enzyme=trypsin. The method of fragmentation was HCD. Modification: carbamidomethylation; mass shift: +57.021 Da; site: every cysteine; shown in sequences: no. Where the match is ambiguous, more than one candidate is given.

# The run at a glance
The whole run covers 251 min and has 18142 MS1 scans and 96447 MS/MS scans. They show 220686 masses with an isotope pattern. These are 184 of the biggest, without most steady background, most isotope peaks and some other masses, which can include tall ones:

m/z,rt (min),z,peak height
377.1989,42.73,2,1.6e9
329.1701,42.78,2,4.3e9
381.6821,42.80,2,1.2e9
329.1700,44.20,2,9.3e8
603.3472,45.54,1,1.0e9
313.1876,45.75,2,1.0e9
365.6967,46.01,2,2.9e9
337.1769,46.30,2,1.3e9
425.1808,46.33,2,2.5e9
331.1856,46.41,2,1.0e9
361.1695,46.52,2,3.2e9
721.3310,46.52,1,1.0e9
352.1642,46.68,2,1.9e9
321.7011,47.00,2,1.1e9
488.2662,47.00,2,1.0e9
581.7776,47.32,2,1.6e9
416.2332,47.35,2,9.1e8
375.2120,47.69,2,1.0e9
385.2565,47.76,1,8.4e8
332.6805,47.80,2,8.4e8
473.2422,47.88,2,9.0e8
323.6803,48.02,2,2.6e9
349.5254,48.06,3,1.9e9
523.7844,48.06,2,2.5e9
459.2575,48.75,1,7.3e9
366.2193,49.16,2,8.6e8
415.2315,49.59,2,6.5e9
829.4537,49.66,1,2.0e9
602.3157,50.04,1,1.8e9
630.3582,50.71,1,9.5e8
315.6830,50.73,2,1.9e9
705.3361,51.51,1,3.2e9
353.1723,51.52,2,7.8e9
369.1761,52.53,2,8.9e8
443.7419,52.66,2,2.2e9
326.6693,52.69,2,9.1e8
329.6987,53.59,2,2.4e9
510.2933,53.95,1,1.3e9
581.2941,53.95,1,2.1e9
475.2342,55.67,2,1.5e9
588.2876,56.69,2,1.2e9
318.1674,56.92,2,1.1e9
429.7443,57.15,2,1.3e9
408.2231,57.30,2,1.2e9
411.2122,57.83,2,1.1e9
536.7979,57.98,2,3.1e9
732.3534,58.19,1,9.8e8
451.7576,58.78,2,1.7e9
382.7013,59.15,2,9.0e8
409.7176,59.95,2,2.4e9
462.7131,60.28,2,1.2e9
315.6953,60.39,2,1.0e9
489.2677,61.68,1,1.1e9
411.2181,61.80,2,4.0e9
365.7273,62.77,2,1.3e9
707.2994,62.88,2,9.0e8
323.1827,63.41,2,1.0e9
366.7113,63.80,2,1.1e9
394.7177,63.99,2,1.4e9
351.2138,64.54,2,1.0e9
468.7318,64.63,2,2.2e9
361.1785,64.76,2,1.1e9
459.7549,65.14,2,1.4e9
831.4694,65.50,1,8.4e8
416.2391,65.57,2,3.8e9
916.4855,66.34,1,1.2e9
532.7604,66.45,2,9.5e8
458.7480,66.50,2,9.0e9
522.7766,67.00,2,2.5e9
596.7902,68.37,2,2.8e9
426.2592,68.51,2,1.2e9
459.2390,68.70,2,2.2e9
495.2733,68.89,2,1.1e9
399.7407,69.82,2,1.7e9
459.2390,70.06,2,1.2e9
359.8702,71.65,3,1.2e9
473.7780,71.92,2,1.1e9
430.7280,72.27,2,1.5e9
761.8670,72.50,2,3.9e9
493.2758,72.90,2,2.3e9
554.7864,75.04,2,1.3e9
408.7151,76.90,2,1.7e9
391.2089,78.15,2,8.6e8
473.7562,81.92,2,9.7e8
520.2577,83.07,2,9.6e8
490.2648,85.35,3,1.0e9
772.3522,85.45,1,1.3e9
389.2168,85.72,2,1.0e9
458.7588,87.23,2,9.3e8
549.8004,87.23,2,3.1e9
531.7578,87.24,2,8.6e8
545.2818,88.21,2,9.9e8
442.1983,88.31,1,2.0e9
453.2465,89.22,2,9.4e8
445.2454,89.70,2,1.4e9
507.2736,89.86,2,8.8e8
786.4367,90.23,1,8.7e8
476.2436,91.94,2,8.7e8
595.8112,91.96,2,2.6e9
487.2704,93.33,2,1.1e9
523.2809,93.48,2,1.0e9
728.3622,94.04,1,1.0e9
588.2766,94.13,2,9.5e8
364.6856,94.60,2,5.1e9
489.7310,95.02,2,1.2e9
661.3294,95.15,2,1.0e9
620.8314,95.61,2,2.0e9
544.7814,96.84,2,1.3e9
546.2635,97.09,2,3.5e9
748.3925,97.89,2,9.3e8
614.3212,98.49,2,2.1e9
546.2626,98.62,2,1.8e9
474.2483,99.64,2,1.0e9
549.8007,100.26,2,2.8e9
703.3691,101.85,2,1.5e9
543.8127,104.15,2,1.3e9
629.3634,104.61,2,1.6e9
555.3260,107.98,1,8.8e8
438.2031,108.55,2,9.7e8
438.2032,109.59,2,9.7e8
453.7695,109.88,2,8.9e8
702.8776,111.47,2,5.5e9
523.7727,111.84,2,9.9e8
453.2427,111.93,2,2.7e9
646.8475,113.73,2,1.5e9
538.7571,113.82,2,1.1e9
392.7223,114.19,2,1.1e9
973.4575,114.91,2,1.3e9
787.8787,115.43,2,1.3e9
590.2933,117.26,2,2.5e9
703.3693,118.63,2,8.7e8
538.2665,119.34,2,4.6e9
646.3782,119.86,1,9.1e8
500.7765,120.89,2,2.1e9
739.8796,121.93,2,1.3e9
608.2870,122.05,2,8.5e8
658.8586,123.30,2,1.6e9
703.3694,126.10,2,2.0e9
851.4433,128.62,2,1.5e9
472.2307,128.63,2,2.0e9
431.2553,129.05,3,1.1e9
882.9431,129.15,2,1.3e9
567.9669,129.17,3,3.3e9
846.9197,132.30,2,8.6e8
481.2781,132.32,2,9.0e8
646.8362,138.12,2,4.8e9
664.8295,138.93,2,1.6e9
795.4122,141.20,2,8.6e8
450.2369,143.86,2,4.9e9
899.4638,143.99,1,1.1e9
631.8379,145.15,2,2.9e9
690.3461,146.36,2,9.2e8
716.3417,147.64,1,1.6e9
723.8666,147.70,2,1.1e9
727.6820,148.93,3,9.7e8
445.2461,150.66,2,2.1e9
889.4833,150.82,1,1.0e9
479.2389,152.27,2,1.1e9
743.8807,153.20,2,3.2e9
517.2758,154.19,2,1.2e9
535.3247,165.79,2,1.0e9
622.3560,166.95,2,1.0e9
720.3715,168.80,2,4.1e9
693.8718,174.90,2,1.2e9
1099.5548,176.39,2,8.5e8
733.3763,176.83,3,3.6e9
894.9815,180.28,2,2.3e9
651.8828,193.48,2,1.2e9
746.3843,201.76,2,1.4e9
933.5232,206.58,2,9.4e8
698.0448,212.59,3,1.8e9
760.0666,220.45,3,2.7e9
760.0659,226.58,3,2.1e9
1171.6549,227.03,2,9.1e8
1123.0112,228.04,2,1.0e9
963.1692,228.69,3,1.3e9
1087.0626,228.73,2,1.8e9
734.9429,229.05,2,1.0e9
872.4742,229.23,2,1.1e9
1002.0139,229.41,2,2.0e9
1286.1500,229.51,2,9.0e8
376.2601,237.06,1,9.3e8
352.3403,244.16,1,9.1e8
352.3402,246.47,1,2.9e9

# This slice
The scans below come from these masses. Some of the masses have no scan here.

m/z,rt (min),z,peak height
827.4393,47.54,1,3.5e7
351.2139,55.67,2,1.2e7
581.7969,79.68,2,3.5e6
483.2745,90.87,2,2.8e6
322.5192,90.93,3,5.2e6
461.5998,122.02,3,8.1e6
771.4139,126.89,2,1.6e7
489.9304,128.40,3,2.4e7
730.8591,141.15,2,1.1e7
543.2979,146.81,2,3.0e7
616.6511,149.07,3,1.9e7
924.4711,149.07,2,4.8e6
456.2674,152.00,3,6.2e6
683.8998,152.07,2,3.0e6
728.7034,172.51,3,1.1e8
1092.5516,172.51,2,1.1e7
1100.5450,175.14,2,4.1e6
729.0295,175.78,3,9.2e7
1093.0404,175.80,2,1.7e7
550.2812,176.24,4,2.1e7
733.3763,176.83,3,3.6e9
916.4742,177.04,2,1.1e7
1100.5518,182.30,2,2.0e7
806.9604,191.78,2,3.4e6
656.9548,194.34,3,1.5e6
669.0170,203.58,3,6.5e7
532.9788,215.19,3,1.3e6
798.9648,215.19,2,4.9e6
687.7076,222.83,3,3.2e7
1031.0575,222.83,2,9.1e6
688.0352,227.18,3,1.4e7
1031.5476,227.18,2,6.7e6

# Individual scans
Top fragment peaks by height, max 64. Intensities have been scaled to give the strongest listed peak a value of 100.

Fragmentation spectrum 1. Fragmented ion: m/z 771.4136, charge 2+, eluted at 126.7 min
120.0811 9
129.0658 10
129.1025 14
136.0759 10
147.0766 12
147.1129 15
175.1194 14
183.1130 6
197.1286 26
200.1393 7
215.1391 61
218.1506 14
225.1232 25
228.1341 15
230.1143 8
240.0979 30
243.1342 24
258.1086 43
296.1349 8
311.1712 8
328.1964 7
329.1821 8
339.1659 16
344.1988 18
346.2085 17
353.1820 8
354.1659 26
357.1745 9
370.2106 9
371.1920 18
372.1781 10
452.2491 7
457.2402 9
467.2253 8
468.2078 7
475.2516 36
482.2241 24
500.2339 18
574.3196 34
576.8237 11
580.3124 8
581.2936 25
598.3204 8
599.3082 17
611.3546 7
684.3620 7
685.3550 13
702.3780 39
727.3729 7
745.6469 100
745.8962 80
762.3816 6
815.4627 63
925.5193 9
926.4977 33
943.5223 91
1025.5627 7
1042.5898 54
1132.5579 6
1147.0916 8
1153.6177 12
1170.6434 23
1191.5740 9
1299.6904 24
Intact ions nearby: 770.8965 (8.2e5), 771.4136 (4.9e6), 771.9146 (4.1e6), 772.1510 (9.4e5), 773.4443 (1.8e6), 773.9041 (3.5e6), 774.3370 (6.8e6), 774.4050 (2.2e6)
Hits:
1. EIEQVQLQVEQAK | firm
Interpreted peaks: 129.1025 y1-H2O; 147.1129 y1; 200.1393 y2-H2O; 215.1391 a2; 218.1506 y2; 225.1232 b2-H2O; 228.1341 internal QV; 230.1143 internal EQ-CO; 240.0979 internal EQ-H2O; 243.1342 b2; 258.1086 internal EQ; 328.1964 y3-H2O; 329.1821 y3-NH3; 339.1659 internal EQV-H2O; 346.2085 y3; 353.1820 internal IEQ-H2O; 354.1659 b3-H2O; 357.1745 internal EQV; 370.2106 internal QLQ; 371.1920 internal IEQ; 372.1781 b3; 457.2402 y4-H2O; 475.2516 y4; 482.2241 b4-H2O; 500.2339 b4; 574.3196 y5; 576.8237 y10-H2O 2+; 581.2936 b5-H2O; 599.3082 b5; 684.3620 y6-H2O; 685.3550 y6-NH3; 702.3780 y6; 815.4627 y7; 925.5193 y8-H2O; 926.4977 y8-NH3; 943.5223 y8; 1025.5627 y9-NH3; 1042.5898 y9; 1153.6177 y10-NH3; 1170.6434 y10; 1299.6904 y11

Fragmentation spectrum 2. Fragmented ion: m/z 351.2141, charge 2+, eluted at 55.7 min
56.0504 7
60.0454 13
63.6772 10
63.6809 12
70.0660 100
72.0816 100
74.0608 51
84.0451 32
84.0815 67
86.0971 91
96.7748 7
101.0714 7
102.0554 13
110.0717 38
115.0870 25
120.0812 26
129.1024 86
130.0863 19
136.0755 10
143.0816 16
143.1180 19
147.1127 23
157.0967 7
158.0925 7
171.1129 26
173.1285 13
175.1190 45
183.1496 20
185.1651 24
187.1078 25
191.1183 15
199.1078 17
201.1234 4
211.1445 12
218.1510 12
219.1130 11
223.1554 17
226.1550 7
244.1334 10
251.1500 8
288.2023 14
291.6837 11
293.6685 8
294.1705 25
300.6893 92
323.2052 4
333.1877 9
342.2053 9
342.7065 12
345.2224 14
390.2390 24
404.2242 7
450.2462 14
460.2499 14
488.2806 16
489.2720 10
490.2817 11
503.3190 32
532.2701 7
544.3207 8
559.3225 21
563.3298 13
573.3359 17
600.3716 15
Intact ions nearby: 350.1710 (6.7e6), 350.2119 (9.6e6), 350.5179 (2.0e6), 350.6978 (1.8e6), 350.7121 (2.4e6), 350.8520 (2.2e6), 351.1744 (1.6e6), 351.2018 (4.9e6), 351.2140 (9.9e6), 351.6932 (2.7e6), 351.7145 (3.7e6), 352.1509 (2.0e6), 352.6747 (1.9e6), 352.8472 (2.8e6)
Hits:
1. TPLTAAK | fair
Interpreted peaks: 70.0660 P immonium; 74.0608 a1; 84.0815 K-NH3 immonium; 86.0971 L/I immonium; 129.1024 y1-H2O; 130.0863 y1-NH3; 147.1127 y1; 171.1129 a2; 187.1078 y4-NH3 2+; 199.1078 b2; 201.1234 y2-NH3; 218.1510 y2; 291.6837 y6-H2O 2+; 300.6893 y6 2+; 342.2053 prec-H2O 2+; 390.2390 y4; 503.3190 y5; 600.3716 y6

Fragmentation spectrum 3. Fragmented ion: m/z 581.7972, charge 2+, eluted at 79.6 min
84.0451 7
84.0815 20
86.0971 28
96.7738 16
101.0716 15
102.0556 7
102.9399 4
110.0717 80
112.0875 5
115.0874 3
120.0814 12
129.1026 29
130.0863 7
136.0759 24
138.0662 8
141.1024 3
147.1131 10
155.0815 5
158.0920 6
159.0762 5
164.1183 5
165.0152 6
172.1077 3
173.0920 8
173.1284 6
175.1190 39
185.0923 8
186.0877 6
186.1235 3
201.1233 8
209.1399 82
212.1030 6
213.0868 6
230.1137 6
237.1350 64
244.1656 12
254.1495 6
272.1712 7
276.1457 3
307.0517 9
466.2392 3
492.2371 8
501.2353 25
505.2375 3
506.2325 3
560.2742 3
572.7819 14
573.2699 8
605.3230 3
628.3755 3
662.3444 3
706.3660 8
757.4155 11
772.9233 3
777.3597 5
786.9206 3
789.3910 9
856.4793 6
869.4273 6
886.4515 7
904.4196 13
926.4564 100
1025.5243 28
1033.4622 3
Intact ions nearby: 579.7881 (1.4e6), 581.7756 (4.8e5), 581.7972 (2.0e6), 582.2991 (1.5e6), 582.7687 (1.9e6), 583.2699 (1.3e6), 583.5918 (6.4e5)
Hits:
1. HVGYTITTDR | firm
Interpreted peaks: 86.0971 L/I immonium; 110.0717 H immonium; 112.0875 R-NH3 immonium; 136.0759 Y immonium; 158.0920 y1-NH3; 175.1190 y1; 209.1399 a2; 237.1350 b2; 276.1457 b3-H2O; 492.2371 y4; 572.7819 prec-H2O 2+; 605.3230 y5; 706.3660 y6; 869.4273 y7; 926.4564 y8; 1025.5243 y9

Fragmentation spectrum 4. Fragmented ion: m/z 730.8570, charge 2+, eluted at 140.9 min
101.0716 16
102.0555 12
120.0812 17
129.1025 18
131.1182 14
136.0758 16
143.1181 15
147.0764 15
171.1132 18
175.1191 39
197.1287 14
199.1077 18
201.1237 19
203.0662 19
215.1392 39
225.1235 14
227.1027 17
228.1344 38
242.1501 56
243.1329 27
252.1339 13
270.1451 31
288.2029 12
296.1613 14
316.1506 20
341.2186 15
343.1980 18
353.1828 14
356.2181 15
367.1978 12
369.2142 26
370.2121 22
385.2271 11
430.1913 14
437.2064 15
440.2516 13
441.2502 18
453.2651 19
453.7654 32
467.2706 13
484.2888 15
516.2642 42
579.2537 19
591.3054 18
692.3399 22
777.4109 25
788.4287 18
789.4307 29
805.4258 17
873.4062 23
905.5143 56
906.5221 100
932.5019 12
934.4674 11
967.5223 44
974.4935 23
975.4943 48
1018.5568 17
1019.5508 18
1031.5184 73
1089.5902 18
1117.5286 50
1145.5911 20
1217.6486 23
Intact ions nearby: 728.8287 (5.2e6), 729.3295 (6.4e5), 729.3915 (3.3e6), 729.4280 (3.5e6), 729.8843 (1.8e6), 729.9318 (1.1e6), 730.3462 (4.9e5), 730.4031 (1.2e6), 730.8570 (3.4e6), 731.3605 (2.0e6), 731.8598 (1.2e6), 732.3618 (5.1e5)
Hits:
1. SDLNPELLEQM[+15.9949]R | firm
Interpreted peaks: 101.0716 Q immonium; 102.0555 E immonium; 175.1191 y1; 203.0662 b2; 316.1506 b3; 430.1913 b4; 516.2642 y8 2+; 579.2537 y4; 692.3399 y5; 805.4258 y6; 934.4674 y7; 967.5223 y8-CH4SO; 1031.5184 y8

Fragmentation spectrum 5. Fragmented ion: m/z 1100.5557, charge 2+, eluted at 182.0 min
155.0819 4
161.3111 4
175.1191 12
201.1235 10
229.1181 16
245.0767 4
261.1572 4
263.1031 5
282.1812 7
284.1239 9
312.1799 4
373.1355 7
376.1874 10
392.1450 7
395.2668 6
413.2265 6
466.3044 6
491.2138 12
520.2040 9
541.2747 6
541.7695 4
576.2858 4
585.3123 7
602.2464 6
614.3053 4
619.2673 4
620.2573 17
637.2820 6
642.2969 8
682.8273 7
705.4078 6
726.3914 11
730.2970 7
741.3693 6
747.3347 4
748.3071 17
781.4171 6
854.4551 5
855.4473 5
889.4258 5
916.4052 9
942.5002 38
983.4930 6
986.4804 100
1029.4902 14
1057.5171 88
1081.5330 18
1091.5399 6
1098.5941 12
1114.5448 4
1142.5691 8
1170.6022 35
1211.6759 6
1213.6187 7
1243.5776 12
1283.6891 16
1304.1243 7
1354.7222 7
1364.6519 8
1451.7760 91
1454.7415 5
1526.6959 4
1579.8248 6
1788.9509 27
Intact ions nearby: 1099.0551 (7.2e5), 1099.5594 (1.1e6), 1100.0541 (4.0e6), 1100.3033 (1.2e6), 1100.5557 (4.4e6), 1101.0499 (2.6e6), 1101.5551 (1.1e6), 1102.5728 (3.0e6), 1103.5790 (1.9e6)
Hits:
1. DLFDQQPALIAP[+15.9949]GGNAYTHR | speculative
Interpreted peaks: 175.1191 y1; 201.1235 a2; 229.1181 b2; 282.1812 internal PAL; 312.1799 y2; 376.1874 b3; 395.2668 internal PALI; 413.2265 y3; 466.3044 internal PALIA; 491.2138 b4; 576.2858 y4; 602.2464 b5-NH3; 619.2673 b5; 730.2970 b6-NH3; 747.3347 b6; 855.4473 y16 2+; 986.4804 y18 2+; 1091.5399 prec-H2O 2+

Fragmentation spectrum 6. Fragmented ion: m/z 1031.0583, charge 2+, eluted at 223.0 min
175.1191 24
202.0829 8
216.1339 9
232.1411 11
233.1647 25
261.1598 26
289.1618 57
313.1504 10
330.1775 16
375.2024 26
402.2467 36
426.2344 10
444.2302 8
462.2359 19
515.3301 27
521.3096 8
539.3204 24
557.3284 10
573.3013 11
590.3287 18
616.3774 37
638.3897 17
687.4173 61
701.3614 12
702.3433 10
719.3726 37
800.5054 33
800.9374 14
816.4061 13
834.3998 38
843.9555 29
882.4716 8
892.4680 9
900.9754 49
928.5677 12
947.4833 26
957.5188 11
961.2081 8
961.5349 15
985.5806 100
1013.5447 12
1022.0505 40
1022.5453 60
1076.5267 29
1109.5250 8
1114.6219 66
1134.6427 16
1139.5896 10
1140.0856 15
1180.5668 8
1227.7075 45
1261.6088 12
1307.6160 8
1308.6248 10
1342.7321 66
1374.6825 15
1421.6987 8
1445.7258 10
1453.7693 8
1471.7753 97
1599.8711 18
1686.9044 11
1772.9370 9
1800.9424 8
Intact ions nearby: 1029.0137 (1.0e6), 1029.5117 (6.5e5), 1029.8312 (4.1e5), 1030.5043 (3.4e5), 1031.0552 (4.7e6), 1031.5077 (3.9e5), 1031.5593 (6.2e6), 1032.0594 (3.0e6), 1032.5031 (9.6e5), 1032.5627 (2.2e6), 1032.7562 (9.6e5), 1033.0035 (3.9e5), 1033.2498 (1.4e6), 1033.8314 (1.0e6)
Hits:
1. FLNSKEDLEGQIATLLGGR | firm
Interpreted peaks: 175.1191 y1; 202.0829 internal NS; 216.1339 internal SK; 232.1411 y2; 233.1647 a2; 261.1598 b2; 289.1618 y3; 330.1775 internal NSK; 375.2024 b3; 402.2467 y4; 462.2359 b4; 515.3301 y5; 573.3013 b5-NH3; 590.3287 b5; 616.3774 y6; 687.4173 y7; 701.3614 b6-H2O; 702.3433 b6-NH3; 719.3726 b6; 800.5054 y8; 834.3998 b7; 843.9555 y16 2+; 892.4680 y17-NH3 2+; 900.9754 y17 2+; 947.4833 b8; 957.5188 y18 2+; 985.5806 y10; 1022.0505 prec-H2O 2+; 1022.5453 prec-NH3 2+; 1076.5267 b9; 1114.6219 y11; 1227.7075 y12; 1261.6088 b11; 1342.7321 y13; 1374.6825 b12; 1445.7258 b13; 1453.7693 y14-H2O; 1471.7753 y14; 1599.8711 y15; 1686.9044 y16; 1772.9370 b16; 1800.9424 y17

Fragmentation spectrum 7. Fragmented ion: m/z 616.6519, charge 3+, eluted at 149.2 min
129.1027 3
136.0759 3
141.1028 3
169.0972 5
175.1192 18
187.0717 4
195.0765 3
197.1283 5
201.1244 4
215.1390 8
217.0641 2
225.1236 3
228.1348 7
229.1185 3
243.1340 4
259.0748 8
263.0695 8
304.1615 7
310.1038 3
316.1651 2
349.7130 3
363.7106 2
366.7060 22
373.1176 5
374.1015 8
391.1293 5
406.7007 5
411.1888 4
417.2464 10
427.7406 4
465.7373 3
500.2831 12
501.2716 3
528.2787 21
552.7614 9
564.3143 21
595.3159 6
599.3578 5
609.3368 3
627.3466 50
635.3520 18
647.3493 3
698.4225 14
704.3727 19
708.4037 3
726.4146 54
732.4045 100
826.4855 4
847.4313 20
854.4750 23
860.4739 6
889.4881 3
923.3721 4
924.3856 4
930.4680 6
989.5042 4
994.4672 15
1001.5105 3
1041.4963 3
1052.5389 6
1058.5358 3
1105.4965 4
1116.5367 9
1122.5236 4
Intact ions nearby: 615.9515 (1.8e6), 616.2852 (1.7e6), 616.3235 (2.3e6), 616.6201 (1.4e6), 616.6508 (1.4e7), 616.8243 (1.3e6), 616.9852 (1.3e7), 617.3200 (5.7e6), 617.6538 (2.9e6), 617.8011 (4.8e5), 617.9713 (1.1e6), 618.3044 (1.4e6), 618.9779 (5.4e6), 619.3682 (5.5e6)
Hits:
1. ERLQ[+0.9840]VVQM[+15.9949]DPAFLER | good
Interpreted peaks: 141.1028 internal PA-CO; 169.0972 internal PA; 175.1192 y1; 201.1244 internal Q[+0.9840]V-CO; 215.1390 internal LQ[+0.9840]-CO; 228.1348 internal VQ; 229.1185 internal Q[+0.9840]V; 243.1340 internal LQ[+0.9840]; 263.0695 internal M[+15.9949]D; 304.1615 y2; 316.1651 internal PAF; 363.7106 b6 2+; 366.7060 y6 2+; 391.1293 internal QM[+15.9949]D; 417.2464 y3; 427.7406 b7 2+; 500.2831 a4; 528.2787 b4; 552.7614 y9-H2O 2+; 564.3143 y4; 595.3159 prec-CH4SO 3+; 609.3368 b5-H2O; 627.3466 b5; 635.3520 y5; 698.4225 a6; 708.4037 b6-H2O; 726.4146 b6; 732.4045 y6; 847.4313 y7; 854.4750 b7; 930.4680 y8-CH4SO; 994.4672 y8; 1001.5105 b8; 1052.5389 b9-CH4SO; 1105.4965 y9-NH3; 1116.5367 b9; 1122.5236 y9

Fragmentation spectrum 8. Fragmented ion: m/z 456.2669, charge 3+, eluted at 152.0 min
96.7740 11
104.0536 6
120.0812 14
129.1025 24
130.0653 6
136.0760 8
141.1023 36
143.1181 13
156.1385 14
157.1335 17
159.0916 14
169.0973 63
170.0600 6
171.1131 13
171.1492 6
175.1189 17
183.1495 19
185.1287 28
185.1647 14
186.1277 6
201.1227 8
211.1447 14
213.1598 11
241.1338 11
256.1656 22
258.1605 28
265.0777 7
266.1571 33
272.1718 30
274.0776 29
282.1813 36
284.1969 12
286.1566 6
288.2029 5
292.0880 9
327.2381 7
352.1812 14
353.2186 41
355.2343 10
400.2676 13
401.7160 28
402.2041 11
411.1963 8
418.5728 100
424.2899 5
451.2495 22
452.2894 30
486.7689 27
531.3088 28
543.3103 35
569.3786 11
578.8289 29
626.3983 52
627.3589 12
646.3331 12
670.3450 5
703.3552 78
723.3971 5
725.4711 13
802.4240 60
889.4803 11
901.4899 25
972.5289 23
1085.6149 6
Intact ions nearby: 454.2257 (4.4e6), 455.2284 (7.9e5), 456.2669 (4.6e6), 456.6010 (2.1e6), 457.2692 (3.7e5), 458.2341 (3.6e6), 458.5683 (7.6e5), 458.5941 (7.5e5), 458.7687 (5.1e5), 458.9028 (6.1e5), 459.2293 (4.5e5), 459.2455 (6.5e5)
Hits:
1. IPALAVVGDMKPR | firm
Interpreted peaks: 104.0536 M immonium; 141.1023 internal PA-CO; 143.1181 internal AV-CO; 157.1335 internal AL-CO; 169.0973 internal PA; 171.1131 internal AV; 175.1189 y1; 183.1495 a2; 185.1287 internal AL; 211.1447 b2; 256.1656 internal ALA; 266.1571 y4 2+; 272.1718 y2; 282.1813 b3; 284.1969 internal LAV; 352.1812 y6 2+; 353.2186 internal PALA; 355.2343 internal ALAV; 400.2676 y3; 401.7160 y7 2+; 418.5728 y12 3+; 451.2495 y8 2+; 452.2894 internal PALAV; 486.7689 y9 2+; 531.3088 y4; 543.3103 y10 2+; 578.8289 y11 2+; 627.3589 y12 2+; 646.3331 y5; 703.3552 y6; 802.4240 y7; 901.4899 y8; 972.5289 y9; 1085.6149 y10

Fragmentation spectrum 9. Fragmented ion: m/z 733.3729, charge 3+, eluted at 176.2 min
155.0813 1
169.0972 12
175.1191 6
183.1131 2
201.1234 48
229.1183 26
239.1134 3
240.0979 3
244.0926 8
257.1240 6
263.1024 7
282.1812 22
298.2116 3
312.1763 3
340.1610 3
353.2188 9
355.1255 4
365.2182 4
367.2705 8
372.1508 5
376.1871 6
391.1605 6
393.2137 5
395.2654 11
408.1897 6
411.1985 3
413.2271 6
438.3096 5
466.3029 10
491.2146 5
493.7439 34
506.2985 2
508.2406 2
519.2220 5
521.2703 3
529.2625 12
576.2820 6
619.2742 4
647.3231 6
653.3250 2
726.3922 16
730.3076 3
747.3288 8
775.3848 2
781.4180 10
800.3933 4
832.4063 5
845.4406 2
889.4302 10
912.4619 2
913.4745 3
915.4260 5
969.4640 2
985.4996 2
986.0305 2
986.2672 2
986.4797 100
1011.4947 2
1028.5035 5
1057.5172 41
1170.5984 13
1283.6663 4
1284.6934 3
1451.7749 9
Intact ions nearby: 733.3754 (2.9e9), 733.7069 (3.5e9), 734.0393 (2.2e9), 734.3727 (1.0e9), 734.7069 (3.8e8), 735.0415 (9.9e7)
Hits: no peptide assigned

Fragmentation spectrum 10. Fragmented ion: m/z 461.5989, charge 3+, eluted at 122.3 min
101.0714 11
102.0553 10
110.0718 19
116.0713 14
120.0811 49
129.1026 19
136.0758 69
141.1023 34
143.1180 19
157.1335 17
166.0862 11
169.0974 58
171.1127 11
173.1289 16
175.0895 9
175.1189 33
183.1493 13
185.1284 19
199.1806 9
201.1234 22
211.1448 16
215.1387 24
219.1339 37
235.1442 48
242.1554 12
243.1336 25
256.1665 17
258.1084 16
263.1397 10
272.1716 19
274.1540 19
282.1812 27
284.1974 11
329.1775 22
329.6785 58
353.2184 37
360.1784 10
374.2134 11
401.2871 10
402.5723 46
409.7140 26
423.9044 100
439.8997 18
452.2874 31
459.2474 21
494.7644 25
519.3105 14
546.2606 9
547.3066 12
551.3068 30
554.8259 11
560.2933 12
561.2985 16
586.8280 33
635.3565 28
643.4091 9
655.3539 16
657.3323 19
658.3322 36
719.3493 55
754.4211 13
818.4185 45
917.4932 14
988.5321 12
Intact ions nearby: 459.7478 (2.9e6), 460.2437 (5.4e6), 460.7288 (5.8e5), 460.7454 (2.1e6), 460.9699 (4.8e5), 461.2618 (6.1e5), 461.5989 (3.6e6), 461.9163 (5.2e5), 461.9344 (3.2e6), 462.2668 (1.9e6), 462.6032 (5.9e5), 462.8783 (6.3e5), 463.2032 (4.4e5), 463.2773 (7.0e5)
Against scan 8, this peptide measures about 16.00 Da heavier. The peaks in common include scan 8's b2, b3, y1 and y2. Moved by the same mass, divided by the ion's charge: that scan's y4 to 547.3066, y4 2+ to 274.1540, y6 to 719.3493, y6 2+ to 360.1784, y7 to 818.4185.
Hits:
1. IPALAVVGDM[+15.9949]KPR | firm
Interpreted peaks: 175.1189 y1; 183.1493 a2; 211.1448 b2; 242.1554 y4-CH4SO 2+; 256.1665 internal ALA; 272.1716 y2; 274.1540 y4 2+; 282.1812 b3; 284.1974 internal LAV; 353.2184 internal PALA; 360.1784 y6 2+; 409.7140 y7 2+; 423.9044 y12 3+; 452.2874 internal PALAV; 459.2474 y8 2+; 494.7644 y9 2+; 519.3105 y10-CH4SO 2+; 547.3066 y4; 551.3068 y10 2+; 554.8259 y11-CH4SO 2+; 586.8280 y11 2+; 635.3565 y12 2+; 655.3539 y6-CH4SO; 719.3493 y6; 754.4211 y7-CH4SO; 818.4185 y7; 917.4932 y8; 988.5321 y9

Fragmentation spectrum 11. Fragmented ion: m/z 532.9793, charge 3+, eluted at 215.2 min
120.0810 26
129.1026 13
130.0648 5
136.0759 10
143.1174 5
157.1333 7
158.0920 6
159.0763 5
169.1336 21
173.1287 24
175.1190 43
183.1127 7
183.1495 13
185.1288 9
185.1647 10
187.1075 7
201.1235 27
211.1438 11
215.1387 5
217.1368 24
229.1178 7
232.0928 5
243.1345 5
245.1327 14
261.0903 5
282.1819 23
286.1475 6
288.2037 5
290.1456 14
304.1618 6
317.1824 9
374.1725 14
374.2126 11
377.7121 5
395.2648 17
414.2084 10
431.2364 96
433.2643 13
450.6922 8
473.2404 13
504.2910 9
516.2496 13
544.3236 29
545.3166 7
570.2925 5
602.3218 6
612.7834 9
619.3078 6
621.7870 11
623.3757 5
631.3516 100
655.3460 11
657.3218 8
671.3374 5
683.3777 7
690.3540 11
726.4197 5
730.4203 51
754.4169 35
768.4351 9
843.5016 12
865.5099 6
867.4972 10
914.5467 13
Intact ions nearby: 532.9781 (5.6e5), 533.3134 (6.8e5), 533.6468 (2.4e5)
Hits:
1. LMEVPIAIVSLGAQR | firm
Interpreted peaks: 157.1333 internal IA-CO; 158.0920 y1-NH3; 173.1287 internal SL-CO; 175.1190 y1; 183.1127 internal SL-H2O; 183.1495 internal PI-CO; 185.1288 internal IA; 187.1075 internal VS; 201.1235 internal SL; 211.1438 internal PI; 217.1368 a2; 229.1178 internal EV; 245.1327 b2; 261.0903 internal ME; 282.1819 internal PIA; 286.1475 y2-NH3; 374.1725 b3; 374.2126 y3; 395.2648 internal PIAI; 414.2084 y4-NH3; 431.2364 y4; 473.2404 b4; 544.3236 y5; 570.2925 b5; 631.3516 y6; 683.3777 b6; 726.4197 a7; 730.4203 y7; 754.4169 b7; 843.5016 y8; 867.4972 b8; 914.5467 y9

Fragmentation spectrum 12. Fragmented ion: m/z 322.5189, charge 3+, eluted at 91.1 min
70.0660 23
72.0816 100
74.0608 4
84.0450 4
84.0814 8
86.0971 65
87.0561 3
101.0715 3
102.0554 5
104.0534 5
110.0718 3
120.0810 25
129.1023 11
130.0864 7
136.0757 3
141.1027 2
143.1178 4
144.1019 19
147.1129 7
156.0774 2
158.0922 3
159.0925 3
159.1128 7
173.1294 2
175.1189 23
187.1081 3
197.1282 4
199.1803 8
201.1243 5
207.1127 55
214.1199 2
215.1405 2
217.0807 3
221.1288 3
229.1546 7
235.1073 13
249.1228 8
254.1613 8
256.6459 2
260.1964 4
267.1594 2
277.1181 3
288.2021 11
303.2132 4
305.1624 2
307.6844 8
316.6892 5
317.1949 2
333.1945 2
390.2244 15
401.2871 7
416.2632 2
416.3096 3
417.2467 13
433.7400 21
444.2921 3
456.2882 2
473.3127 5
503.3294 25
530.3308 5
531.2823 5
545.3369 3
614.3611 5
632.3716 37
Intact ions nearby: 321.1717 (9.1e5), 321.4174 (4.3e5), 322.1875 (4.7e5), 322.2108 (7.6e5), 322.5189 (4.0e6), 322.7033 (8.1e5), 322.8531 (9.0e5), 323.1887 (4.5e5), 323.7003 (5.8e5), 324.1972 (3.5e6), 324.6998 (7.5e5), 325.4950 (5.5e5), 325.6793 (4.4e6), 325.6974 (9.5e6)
Hits:
1. VSFESIKR | firm
Interpreted peaks: 72.0816 V immonium; 84.0450 E-H2O immonium; 84.0814 K-NH3 immonium; 86.0971 L/I immonium; 102.0554 E immonium; 120.0810 F immonium; 158.0922 y1-NH3; 159.1128 a2; 173.1294 internal SI-CO; 175.1189 y1; 187.1081 b2; 201.1243 internal SI; 207.1127 internal SF-CO; 217.0807 internal ES; 235.1073 internal SF; 249.1228 internal FE-CO; 277.1181 internal FE; 303.2132 y2; 307.6844 y5-H2O 2+; 316.6892 y5 2+; 390.2244 y6 2+; 433.7400 y7 2+; 503.3294 y4; 614.3611 y5-H2O; 632.3716 y5

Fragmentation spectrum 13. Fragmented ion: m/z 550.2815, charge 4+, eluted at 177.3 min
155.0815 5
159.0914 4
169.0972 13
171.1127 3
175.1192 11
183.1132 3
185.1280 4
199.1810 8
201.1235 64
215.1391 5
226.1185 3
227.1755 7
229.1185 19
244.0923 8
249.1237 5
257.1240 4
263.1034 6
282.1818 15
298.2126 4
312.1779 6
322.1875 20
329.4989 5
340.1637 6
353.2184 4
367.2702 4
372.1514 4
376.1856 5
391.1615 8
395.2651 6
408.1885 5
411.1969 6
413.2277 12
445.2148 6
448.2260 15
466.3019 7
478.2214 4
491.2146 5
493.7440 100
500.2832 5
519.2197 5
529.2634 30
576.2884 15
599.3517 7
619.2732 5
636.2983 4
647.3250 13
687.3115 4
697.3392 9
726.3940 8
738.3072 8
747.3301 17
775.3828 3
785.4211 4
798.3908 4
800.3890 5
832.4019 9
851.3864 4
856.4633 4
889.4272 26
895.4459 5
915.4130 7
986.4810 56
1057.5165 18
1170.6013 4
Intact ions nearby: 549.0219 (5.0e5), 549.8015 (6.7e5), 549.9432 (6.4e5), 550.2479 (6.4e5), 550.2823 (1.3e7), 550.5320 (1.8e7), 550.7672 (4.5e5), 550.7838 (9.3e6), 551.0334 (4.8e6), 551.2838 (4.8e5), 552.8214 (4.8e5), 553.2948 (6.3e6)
Hits: no reliable match

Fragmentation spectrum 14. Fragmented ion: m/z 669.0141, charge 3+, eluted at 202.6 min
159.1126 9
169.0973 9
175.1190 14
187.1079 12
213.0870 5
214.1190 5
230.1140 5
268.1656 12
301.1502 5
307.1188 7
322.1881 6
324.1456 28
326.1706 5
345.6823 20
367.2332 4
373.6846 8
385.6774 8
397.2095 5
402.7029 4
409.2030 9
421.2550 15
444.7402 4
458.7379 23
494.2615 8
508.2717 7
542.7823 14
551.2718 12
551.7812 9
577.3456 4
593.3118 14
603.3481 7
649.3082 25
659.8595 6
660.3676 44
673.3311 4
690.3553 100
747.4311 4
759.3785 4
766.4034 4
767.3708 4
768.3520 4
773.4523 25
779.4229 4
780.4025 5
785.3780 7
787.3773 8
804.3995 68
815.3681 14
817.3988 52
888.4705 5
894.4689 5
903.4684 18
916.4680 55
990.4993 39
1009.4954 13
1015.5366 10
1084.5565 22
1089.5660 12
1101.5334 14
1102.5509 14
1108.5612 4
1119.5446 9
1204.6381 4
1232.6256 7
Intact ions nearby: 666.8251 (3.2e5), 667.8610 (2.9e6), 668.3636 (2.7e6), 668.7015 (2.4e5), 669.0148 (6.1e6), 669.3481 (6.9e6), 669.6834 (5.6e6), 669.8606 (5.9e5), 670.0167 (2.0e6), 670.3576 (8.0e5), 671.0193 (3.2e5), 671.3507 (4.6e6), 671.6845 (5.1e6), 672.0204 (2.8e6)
Hits:
1. WHPE[+14.0157]IPAAVSVNPGDVFR | fair
2. WHPE[+14.0157]IPAVASVNPGDVFR | speculative
Two adjacent residues could be the other way round.
Interpreted peaks, taking the likeliest candidate: 159.1126 internal VS-CO; 169.0973 internal PA; 175.1190 y1; 187.1079 internal VS; 214.1190 internal VN; 301.1502 internal SVN; 322.1881 y2; 324.1456 b2; 345.6823 y6 2+; 402.7029 y7 2+; 421.2550 y3; 458.7379 b8 2+; 508.2717 b9 2+; 542.7823 b10-H2O 2+; 673.3311 y6-NH3; 690.3553 y6; 787.3773 y7-NH3; 804.3995 y7; 888.4705 a8; 903.4684 y8; 916.4680 b8; 990.4993 y9; 1015.5366 b9; 1084.5565 b10-H2O; 1089.5660 y10

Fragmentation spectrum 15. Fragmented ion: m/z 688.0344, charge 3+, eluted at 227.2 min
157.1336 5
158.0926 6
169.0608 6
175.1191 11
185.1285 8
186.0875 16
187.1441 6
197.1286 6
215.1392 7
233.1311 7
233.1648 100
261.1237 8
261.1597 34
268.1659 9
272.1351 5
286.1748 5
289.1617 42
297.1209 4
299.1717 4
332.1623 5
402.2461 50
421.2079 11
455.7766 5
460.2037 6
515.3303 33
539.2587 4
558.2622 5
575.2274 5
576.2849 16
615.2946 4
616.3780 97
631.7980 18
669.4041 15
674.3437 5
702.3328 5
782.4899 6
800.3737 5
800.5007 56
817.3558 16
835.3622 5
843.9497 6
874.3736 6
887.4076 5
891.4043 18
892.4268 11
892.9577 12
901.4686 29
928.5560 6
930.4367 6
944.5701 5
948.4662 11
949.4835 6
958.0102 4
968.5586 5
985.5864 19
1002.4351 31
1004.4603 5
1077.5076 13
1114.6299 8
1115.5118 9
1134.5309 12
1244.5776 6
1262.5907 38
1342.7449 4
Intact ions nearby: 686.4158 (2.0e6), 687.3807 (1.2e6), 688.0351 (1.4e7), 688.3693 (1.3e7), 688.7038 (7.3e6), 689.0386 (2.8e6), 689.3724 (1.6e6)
Relative to scan 6, the neutral mass is about 0.98 Da heavier. The peaks in common include scan 6's y4, y5, y6, y8, y10, y11, y13 and y16 2+. Shifted by that mass, divided by the ion's charge: scan 6's b8 to 948.4662, b9 to 1077.5076, b11 to 1262.5907, y17 2+ to 901.4686, y18 2+ to 958.0102.
Hits:
1. FLN[+0.9840]SKEDLEGQIATLLGGR | firm
Interpreted peaks: 157.1336 internal IA-CO; 158.0926 y1-NH3; 175.1191 y1; 185.1285 internal IA; 186.0875 internal GQ; 187.1441 internal TL-CO; 197.1286 internal TL-H2O; 215.1392 internal TL; 233.1648 a2; 261.1597 b2; 268.1659 internal IAT-H2O; 272.1351 y3-NH3; 286.1748 internal IAT; 289.1617 y3; 299.1717 internal GQI; 402.2461 y4; 455.7766 y9-H2O 2+; 460.2037 internal N[+0.9840]SKE; 515.3303 y5; 539.2587 b9 2+; 616.3780 y6; 631.7980 b11 2+; 669.4041 y7-H2O; 782.4899 y8-H2O; 800.5007 y8; 843.9497 y16 2+; 892.9577 y17-NH3 2+; 901.4686 y17 2+; 928.5560 y9; 948.4662 b8; 958.0102 y18 2+; 968.5586 y10-NH3; 985.5864 y10; 1077.5076 b9; 1114.6299 y11; 1134.5309 b10; 1244.5776 b11-H2O; 1262.5907 b11; 1342.7449 y13

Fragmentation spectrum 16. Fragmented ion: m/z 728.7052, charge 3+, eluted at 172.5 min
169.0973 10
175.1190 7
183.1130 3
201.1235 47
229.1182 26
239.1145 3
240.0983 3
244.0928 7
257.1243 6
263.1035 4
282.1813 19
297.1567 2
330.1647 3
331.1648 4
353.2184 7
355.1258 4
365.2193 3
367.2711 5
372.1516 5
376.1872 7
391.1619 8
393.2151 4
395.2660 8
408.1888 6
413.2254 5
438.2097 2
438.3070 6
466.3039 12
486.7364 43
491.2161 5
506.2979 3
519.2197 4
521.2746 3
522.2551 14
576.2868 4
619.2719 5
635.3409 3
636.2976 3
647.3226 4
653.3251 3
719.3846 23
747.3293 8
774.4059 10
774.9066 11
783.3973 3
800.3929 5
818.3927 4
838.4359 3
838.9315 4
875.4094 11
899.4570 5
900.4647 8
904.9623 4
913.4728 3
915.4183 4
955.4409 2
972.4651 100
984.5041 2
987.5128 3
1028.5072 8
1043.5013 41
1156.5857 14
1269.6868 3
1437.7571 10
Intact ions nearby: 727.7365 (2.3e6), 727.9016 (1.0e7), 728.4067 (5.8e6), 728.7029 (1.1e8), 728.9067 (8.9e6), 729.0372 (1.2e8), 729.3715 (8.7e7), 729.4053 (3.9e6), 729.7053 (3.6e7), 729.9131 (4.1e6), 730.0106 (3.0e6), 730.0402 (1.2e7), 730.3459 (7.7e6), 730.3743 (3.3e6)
Hits:
1. DLFDQQPALIAPGGNAYTHR | good
Interpreted peaks: 169.0973 internal PA; 175.1190 y1; 201.1235 a2; 229.1182 b2; 239.1145 internal TH; 244.0928 internal DQ; 257.1243 internal QQ; 263.1035 internal FD; 282.1813 internal PAL; 297.1567 internal QPA; 372.1516 internal DQQ; 376.1872 b3; 391.1619 internal FDQ; 395.2660 internal PALI; 413.2254 y3; 438.2097 y8 2+; 466.3039 internal PALIA; 486.7364 y9 2+; 491.2161 b4; 519.2197 internal FDQQ; 522.2551 y10 2+; 576.2868 y4; 619.2719 b5; 635.3409 y12 2+; 647.3226 y5; 719.3846 y14 2+; 747.3293 b6; 774.4059 y15-H2O 2+; 774.9066 y15-NH3 2+; 818.3927 y7; 838.4359 y16-H2O 2+; 838.9315 y16-NH3 2+; 875.4094 y8; 904.9623 y17 2+; 915.4183 b8; 955.4409 y9-NH3; 972.4651 y9; 1028.5072 b9; 1043.5013 y10; 1156.5857 y11; 1269.6868 y12; 1437.7571 y14

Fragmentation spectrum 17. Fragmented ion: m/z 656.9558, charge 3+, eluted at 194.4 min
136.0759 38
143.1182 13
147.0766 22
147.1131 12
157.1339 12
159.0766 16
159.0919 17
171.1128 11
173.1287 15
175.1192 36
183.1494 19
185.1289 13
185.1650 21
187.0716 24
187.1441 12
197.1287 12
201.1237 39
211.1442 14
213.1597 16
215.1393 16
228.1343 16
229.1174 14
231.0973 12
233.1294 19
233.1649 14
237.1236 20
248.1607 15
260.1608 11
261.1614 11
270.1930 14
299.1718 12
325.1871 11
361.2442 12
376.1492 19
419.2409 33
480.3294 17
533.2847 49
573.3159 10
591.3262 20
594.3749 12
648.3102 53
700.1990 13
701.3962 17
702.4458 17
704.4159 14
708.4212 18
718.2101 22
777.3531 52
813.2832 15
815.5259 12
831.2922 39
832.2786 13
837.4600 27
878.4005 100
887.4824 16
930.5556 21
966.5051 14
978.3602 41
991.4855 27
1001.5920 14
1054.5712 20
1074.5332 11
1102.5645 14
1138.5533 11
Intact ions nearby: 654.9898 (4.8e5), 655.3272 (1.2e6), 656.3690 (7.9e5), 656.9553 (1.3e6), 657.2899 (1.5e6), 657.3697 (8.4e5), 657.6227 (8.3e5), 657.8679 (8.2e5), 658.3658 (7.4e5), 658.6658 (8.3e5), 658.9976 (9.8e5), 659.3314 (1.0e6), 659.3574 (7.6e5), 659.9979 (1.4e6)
Hits:
1. ECHCMLFLTEDNPFR | firm
Interpreted peaks: 175.1192 y1; 419.2409 y3; 533.2847 y4; 648.3102 y5; 700.1990 b5-H2O; 718.2101 b5; 777.3531 y6; 813.2832 b6-H2O; 831.2922 b6; 878.4005 y7; 978.3602 b7; 991.4855 y8; 1138.5533 y9

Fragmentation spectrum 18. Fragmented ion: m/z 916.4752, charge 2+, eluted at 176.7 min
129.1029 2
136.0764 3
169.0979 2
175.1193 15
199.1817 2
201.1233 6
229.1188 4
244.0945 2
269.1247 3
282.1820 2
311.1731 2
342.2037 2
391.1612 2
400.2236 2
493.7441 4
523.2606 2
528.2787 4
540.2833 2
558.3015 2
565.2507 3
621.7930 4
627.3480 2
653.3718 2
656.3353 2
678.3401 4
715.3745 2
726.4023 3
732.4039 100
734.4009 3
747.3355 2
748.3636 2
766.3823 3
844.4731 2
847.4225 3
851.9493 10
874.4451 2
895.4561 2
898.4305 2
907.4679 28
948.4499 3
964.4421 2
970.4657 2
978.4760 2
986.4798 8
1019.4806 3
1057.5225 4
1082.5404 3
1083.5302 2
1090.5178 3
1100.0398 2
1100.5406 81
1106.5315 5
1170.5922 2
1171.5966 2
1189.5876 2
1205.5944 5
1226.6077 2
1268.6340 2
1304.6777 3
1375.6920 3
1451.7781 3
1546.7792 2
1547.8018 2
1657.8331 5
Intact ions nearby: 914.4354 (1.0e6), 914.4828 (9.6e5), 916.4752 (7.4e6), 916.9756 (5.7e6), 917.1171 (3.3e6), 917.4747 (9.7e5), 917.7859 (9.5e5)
Relative to scan 7, this peptide measures about 16.00 Da lighter. Recurring here: that scan's b4, b5, b6, y1, y6 and y7. Moved by the same mass: scan 7's b9 to 1100.5406, y8 to 978.4760, y9 to 1106.5315.
Hits:
1. ERLQ[+0.9840]VVQMDPAFLER | good
Interpreted peaks: 169.0979 internal PA; 175.1193 y1; 201.1233 internal Q[+0.9840]V-CO; 229.1188 internal Q[+0.9840]V; 269.1247 b2-NH3; 342.2037 internal LQ[+0.9840]V; 400.2236 y3-NH3; 528.2787 b4; 627.3480 b5; 715.3745 y6-NH3; 726.4023 b6; 732.4039 y6; 847.4225 y7; 851.9493 y14 2+; 907.4679 prec-H2O 2+; 978.4760 y8; 1082.5404 b9-H2O; 1083.5302 b9-NH3; 1100.5406 b9; 1106.5315 y9; 1205.5944 y10; 1268.6340 b11; 1304.6777 y11; 1546.7792 y13; 1657.8331 b14

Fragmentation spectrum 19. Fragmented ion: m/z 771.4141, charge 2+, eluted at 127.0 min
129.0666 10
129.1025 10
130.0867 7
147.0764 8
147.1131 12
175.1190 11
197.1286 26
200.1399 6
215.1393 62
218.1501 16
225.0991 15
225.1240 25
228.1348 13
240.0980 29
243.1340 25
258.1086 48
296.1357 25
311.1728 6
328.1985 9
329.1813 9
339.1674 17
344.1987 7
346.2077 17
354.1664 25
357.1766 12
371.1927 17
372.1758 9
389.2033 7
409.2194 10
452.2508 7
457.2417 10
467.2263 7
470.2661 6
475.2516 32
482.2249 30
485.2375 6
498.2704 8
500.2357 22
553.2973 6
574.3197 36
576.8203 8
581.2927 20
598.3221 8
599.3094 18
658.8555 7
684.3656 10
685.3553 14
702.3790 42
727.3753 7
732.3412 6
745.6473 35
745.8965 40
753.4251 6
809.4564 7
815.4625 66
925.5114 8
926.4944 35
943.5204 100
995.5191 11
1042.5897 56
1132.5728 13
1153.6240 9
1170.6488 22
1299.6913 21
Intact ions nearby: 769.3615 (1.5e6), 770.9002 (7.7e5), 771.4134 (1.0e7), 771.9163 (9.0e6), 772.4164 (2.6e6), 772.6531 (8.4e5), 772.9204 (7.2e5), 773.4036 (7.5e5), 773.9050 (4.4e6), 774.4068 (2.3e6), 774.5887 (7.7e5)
Same precursor as scan 1 and at about the same time. Shared peaks include scan 1's y4, y5, y6, y7, y8, y9, y10 and y11.
Hits:
1. EIEQVQLQVEQAK | firm
Interpreted peaks: 129.1025 y1-H2O; 130.0867 y1-NH3; 147.1131 y1; 200.1399 y2-H2O; 215.1393 a2; 218.1501 y2; 225.1240 b2-H2O; 228.1348 internal QV; 240.0980 internal EQ-H2O; 243.1340 b2; 258.1086 internal EQ; 328.1985 y3-H2O; 329.1813 y3-NH3; 339.1674 internal EQV-H2O; 346.2077 y3; 354.1664 b3-H2O; 357.1766 internal EQV; 371.1927 internal IEQ; 372.1758 b3; 457.2417 y4-H2O; 475.2516 y4; 482.2249 b4-H2O; 485.2375 internal EQVQ; 500.2357 b4; 574.3197 y5; 576.8203 y10-H2O 2+; 581.2927 b5-H2O; 599.3094 b5; 684.3656 y6-H2O; 685.3553 y6-NH3; 702.3790 y6; 815.4625 y7; 925.5114 y8-H2O; 926.4944 y8-NH3; 943.5204 y8; 1042.5897 y9; 1153.6240 y10-NH3; 1170.6488 y10; 1299.6913 y11

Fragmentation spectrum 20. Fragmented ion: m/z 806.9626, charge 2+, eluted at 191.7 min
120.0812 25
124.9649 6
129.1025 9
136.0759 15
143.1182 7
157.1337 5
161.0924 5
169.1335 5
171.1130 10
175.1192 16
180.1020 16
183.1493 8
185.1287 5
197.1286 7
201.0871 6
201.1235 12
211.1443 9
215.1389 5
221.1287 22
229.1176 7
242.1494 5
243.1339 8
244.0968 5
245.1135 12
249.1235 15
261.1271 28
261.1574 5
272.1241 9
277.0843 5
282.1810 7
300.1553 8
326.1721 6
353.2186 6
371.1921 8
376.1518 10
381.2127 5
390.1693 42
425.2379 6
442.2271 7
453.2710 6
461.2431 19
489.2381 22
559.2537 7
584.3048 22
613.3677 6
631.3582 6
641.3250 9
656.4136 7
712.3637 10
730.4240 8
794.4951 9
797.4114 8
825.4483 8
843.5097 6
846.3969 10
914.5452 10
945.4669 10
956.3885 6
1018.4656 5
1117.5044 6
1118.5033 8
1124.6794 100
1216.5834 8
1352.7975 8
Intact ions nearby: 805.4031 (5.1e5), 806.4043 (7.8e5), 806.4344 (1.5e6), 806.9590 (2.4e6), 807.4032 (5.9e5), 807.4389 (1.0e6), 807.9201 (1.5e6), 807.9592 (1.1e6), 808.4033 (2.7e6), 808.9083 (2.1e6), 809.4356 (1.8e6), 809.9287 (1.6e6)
Against scan 11, this peptide measures about 15.99 Da heavier. Recurring here: scan 11's y1, y6, y7, y8 and y9. Moved by the same mass: scan 11's b2 to 261.1271, b3 to 390.1693, b4 to 489.2381.
Hits:
1. LM[+15.9949]EVPIAIVSLGAQR | firm
Interpreted peaks: 175.1192 y1; 197.1286 b2-CH4SO; 242.1494 internal LGA; 261.1271 b2; 282.1810 internal PIA; 326.1721 b3-CH4SO; 376.1518 internal M[+15.9949]EV; 390.1693 b3; 425.2379 b4-CH4SO; 461.2431 a4; 489.2381 b4; 631.3582 y6; 730.4240 y7; 843.5097 y8; 914.5452 y9; 1124.6794 y11; 1352.7975 y13

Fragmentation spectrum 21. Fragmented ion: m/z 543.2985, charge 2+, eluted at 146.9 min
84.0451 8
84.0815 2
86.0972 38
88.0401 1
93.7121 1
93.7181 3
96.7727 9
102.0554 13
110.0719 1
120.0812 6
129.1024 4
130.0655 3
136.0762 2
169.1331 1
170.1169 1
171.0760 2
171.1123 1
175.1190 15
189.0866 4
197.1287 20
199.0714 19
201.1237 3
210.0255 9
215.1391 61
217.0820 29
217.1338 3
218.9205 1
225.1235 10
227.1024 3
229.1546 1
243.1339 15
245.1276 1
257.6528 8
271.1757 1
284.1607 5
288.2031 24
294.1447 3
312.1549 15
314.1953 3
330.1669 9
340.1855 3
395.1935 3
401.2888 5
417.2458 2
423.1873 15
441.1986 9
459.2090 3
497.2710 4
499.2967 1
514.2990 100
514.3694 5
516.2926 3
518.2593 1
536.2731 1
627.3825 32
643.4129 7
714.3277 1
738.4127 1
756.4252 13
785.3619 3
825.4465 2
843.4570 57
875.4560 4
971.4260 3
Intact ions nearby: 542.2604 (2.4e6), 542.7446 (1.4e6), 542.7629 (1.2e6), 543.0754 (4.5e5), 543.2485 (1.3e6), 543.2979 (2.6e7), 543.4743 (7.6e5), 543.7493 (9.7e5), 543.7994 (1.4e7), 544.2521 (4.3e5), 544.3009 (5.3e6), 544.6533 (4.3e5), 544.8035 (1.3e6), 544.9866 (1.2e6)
Hits:
1. ELSEIPELR | firm
Interpreted peaks: 84.0451 E-H2O immonium; 86.0972 L/I immonium; 102.0554 a1; 175.1190 y1; 189.0866 internal SE-CO; 199.0714 internal SE-H2O; 201.1237 internal LS; 215.1391 a2; 217.0820 internal SE; 225.1235 b2-H2O; 227.1024 internal PE; 243.1339 b2; 257.6528 y4 2+; 271.1757 y2-NH3; 288.2031 y2; 312.1549 b3-H2O; 314.1953 y5 2+; 330.1669 b3; 340.1855 internal EIP; 417.2458 y3; 441.1986 b4-H2O; 459.2090 b4; 497.2710 y4-NH3; 514.2990 y4; 627.3825 y5; 738.4127 y6-H2O; 756.4252 y6; 825.4465 y7-H2O; 843.4570 y7

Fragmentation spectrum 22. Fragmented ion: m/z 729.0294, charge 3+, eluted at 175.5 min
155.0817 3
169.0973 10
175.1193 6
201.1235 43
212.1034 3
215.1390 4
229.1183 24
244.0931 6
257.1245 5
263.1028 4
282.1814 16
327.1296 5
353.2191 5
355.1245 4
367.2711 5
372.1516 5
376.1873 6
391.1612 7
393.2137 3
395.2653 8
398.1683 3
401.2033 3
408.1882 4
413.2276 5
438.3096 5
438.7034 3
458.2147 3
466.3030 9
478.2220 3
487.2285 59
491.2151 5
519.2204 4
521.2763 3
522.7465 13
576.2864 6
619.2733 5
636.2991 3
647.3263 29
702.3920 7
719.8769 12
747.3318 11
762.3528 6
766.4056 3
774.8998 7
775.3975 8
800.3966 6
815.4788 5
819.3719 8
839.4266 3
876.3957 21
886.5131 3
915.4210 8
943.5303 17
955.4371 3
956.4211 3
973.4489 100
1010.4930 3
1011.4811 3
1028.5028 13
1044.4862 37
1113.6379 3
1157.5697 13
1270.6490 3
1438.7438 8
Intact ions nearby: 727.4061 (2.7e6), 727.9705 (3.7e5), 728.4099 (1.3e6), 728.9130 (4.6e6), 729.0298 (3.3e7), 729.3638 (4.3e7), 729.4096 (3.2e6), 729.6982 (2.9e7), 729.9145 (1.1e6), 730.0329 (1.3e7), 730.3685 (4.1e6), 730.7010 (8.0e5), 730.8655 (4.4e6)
Against scan 16, this peptide measures about 0.97 Da heavier. Recurring here: scan 16's b5, b6, b8, b9, y1, y3, y4 and y5. Shifted by that mass, divided by the ion's charge: that scan's y7 to 819.3719, y8 to 876.3957, y8 2+ to 438.7034, y9 to 973.4489, y9 2+ to 487.2285.
Hits:
1. DLFDQQPALIAPGGN[+0.9840]AYTHR | firm
Interpreted peaks: 155.0817 internal PG; 169.0973 internal PA; 175.1193 y1; 201.1235 a2; 212.1034 internal PGG; 229.1183 b2; 244.0931 internal DQ; 257.1245 internal QQ; 263.1028 internal FD; 282.1814 internal PAL; 327.1296 internal PGGN[+0.9840]; 372.1516 internal DQQ; 376.1873 b3; 391.1612 internal FDQ; 395.2653 internal PALI; 398.1683 internal PGGN[+0.9840]A; 413.2276 y3; 438.7034 y8 2+; 466.3030 internal PALIA; 478.2220 y9-H2O 2+; 487.2285 y9 2+; 491.2151 b4; 519.2204 internal FDQQ; 522.7465 y10 2+; 576.2864 y4; 619.2733 b5; 647.3263 y5; 719.8769 y14 2+; 747.3318 b6; 762.3528 y6; 774.8998 y15-H2O 2+; 775.3975 y15-NH3 2+; 819.3719 y7; 839.4266 y16-NH3 2+; 876.3957 y8; 915.4210 b8; 955.4371 y9-H2O; 956.4211 y9-NH3; 973.4489 y9; 1010.4930 b9-H2O; 1011.4811 b9-NH3; 1028.5028 b9; 1044.4862 y10; 1157.5697 y11; 1270.6490 y12; 1438.7438 y14

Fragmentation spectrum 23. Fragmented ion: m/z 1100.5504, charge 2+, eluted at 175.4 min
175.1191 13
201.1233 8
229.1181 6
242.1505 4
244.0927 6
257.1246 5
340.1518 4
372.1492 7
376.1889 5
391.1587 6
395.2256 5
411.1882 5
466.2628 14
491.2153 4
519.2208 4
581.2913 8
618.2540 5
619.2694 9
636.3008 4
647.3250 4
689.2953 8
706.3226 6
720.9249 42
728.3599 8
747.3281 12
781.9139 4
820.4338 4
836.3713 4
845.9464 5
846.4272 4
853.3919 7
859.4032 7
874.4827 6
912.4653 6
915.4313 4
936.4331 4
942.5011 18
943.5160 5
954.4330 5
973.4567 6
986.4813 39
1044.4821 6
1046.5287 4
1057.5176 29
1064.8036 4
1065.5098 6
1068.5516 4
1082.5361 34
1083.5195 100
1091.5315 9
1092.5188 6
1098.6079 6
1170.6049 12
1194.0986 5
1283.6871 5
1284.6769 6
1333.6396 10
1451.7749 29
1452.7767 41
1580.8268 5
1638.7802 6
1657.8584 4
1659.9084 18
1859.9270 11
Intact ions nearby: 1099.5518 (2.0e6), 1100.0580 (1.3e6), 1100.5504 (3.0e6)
Hits:
1. DLFDQQPALIAP[+15.9949]GGNAYTHR | speculative
Interpreted peaks: 175.1191 y1; 201.1233 a2; 229.1181 b2; 376.1889 b3; 491.2153 b4; 619.2694 b5; 647.3250 y5; 747.3281 b6; 846.4272 y16-H2O 2+; 915.4313 b8; 986.4813 y18 2+; 1091.5315 prec-H2O 2+

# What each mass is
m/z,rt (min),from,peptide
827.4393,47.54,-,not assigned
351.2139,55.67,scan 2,TPLTAAK (uncertain)
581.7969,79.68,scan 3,HVGYTITTDR
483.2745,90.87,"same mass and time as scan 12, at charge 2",VSFESIKR
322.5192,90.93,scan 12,VSFESIKR
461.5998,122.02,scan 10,IPALAVVGDM[+15.9949]KPR
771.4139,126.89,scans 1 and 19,EIEQVQLQVEQAK
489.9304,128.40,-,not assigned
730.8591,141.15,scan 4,SDLNPELLEQM[+15.9949]R
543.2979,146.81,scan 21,ELSEIPELR
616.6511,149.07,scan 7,ERLQ[+0.9840]VVQM[+15.9949]DPAFLER
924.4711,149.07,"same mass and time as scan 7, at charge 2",ERLQ[+0.9840]VVQM[+15.9949]DPAFLER
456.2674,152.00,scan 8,IPALAVVGDMKPR
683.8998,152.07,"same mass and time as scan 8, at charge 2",IPALAVVGDMKPR
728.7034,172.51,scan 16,DLFDQQPALIAPGGNAYTHR
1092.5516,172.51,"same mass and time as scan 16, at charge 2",DLFDQQPALIAPGGNAYTHR
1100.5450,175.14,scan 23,DLFDQQPALIAP[+15.9949]GGNAYTHR (only a guess)
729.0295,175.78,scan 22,DLFDQQPALIAPGGN[+0.9840]AYTHR
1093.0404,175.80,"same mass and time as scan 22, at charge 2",DLFDQQPALIAPGGN[+0.9840]AYTHR
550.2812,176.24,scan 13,not assigned
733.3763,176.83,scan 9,not assigned
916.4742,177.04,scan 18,ERLQ[+0.9840]VVQMDPAFLER
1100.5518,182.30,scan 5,DLFDQQPALIAP[+15.9949]GGNAYTHR (only a guess)
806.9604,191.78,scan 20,LM[+15.9949]EVPIAIVSLGAQR
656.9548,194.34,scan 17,ECHCMLFLTEDNPFR
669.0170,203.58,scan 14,WHPE[+14.0157]IPAAVSVNPGDVFR (uncertain)
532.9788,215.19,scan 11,LMEVPIAIVSLGAQR
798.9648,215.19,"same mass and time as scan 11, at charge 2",LMEVPIAIVSLGAQR
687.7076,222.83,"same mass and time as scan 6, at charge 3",FLNSKEDLEGQIATLLGGR
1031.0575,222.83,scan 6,FLNSKEDLEGQIATLLGGR
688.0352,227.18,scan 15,FLN[+0.9840]SKEDLEGQIATLLGGR
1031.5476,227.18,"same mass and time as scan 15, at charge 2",FLN[+0.9840]SKEDLEGQIATLLGGR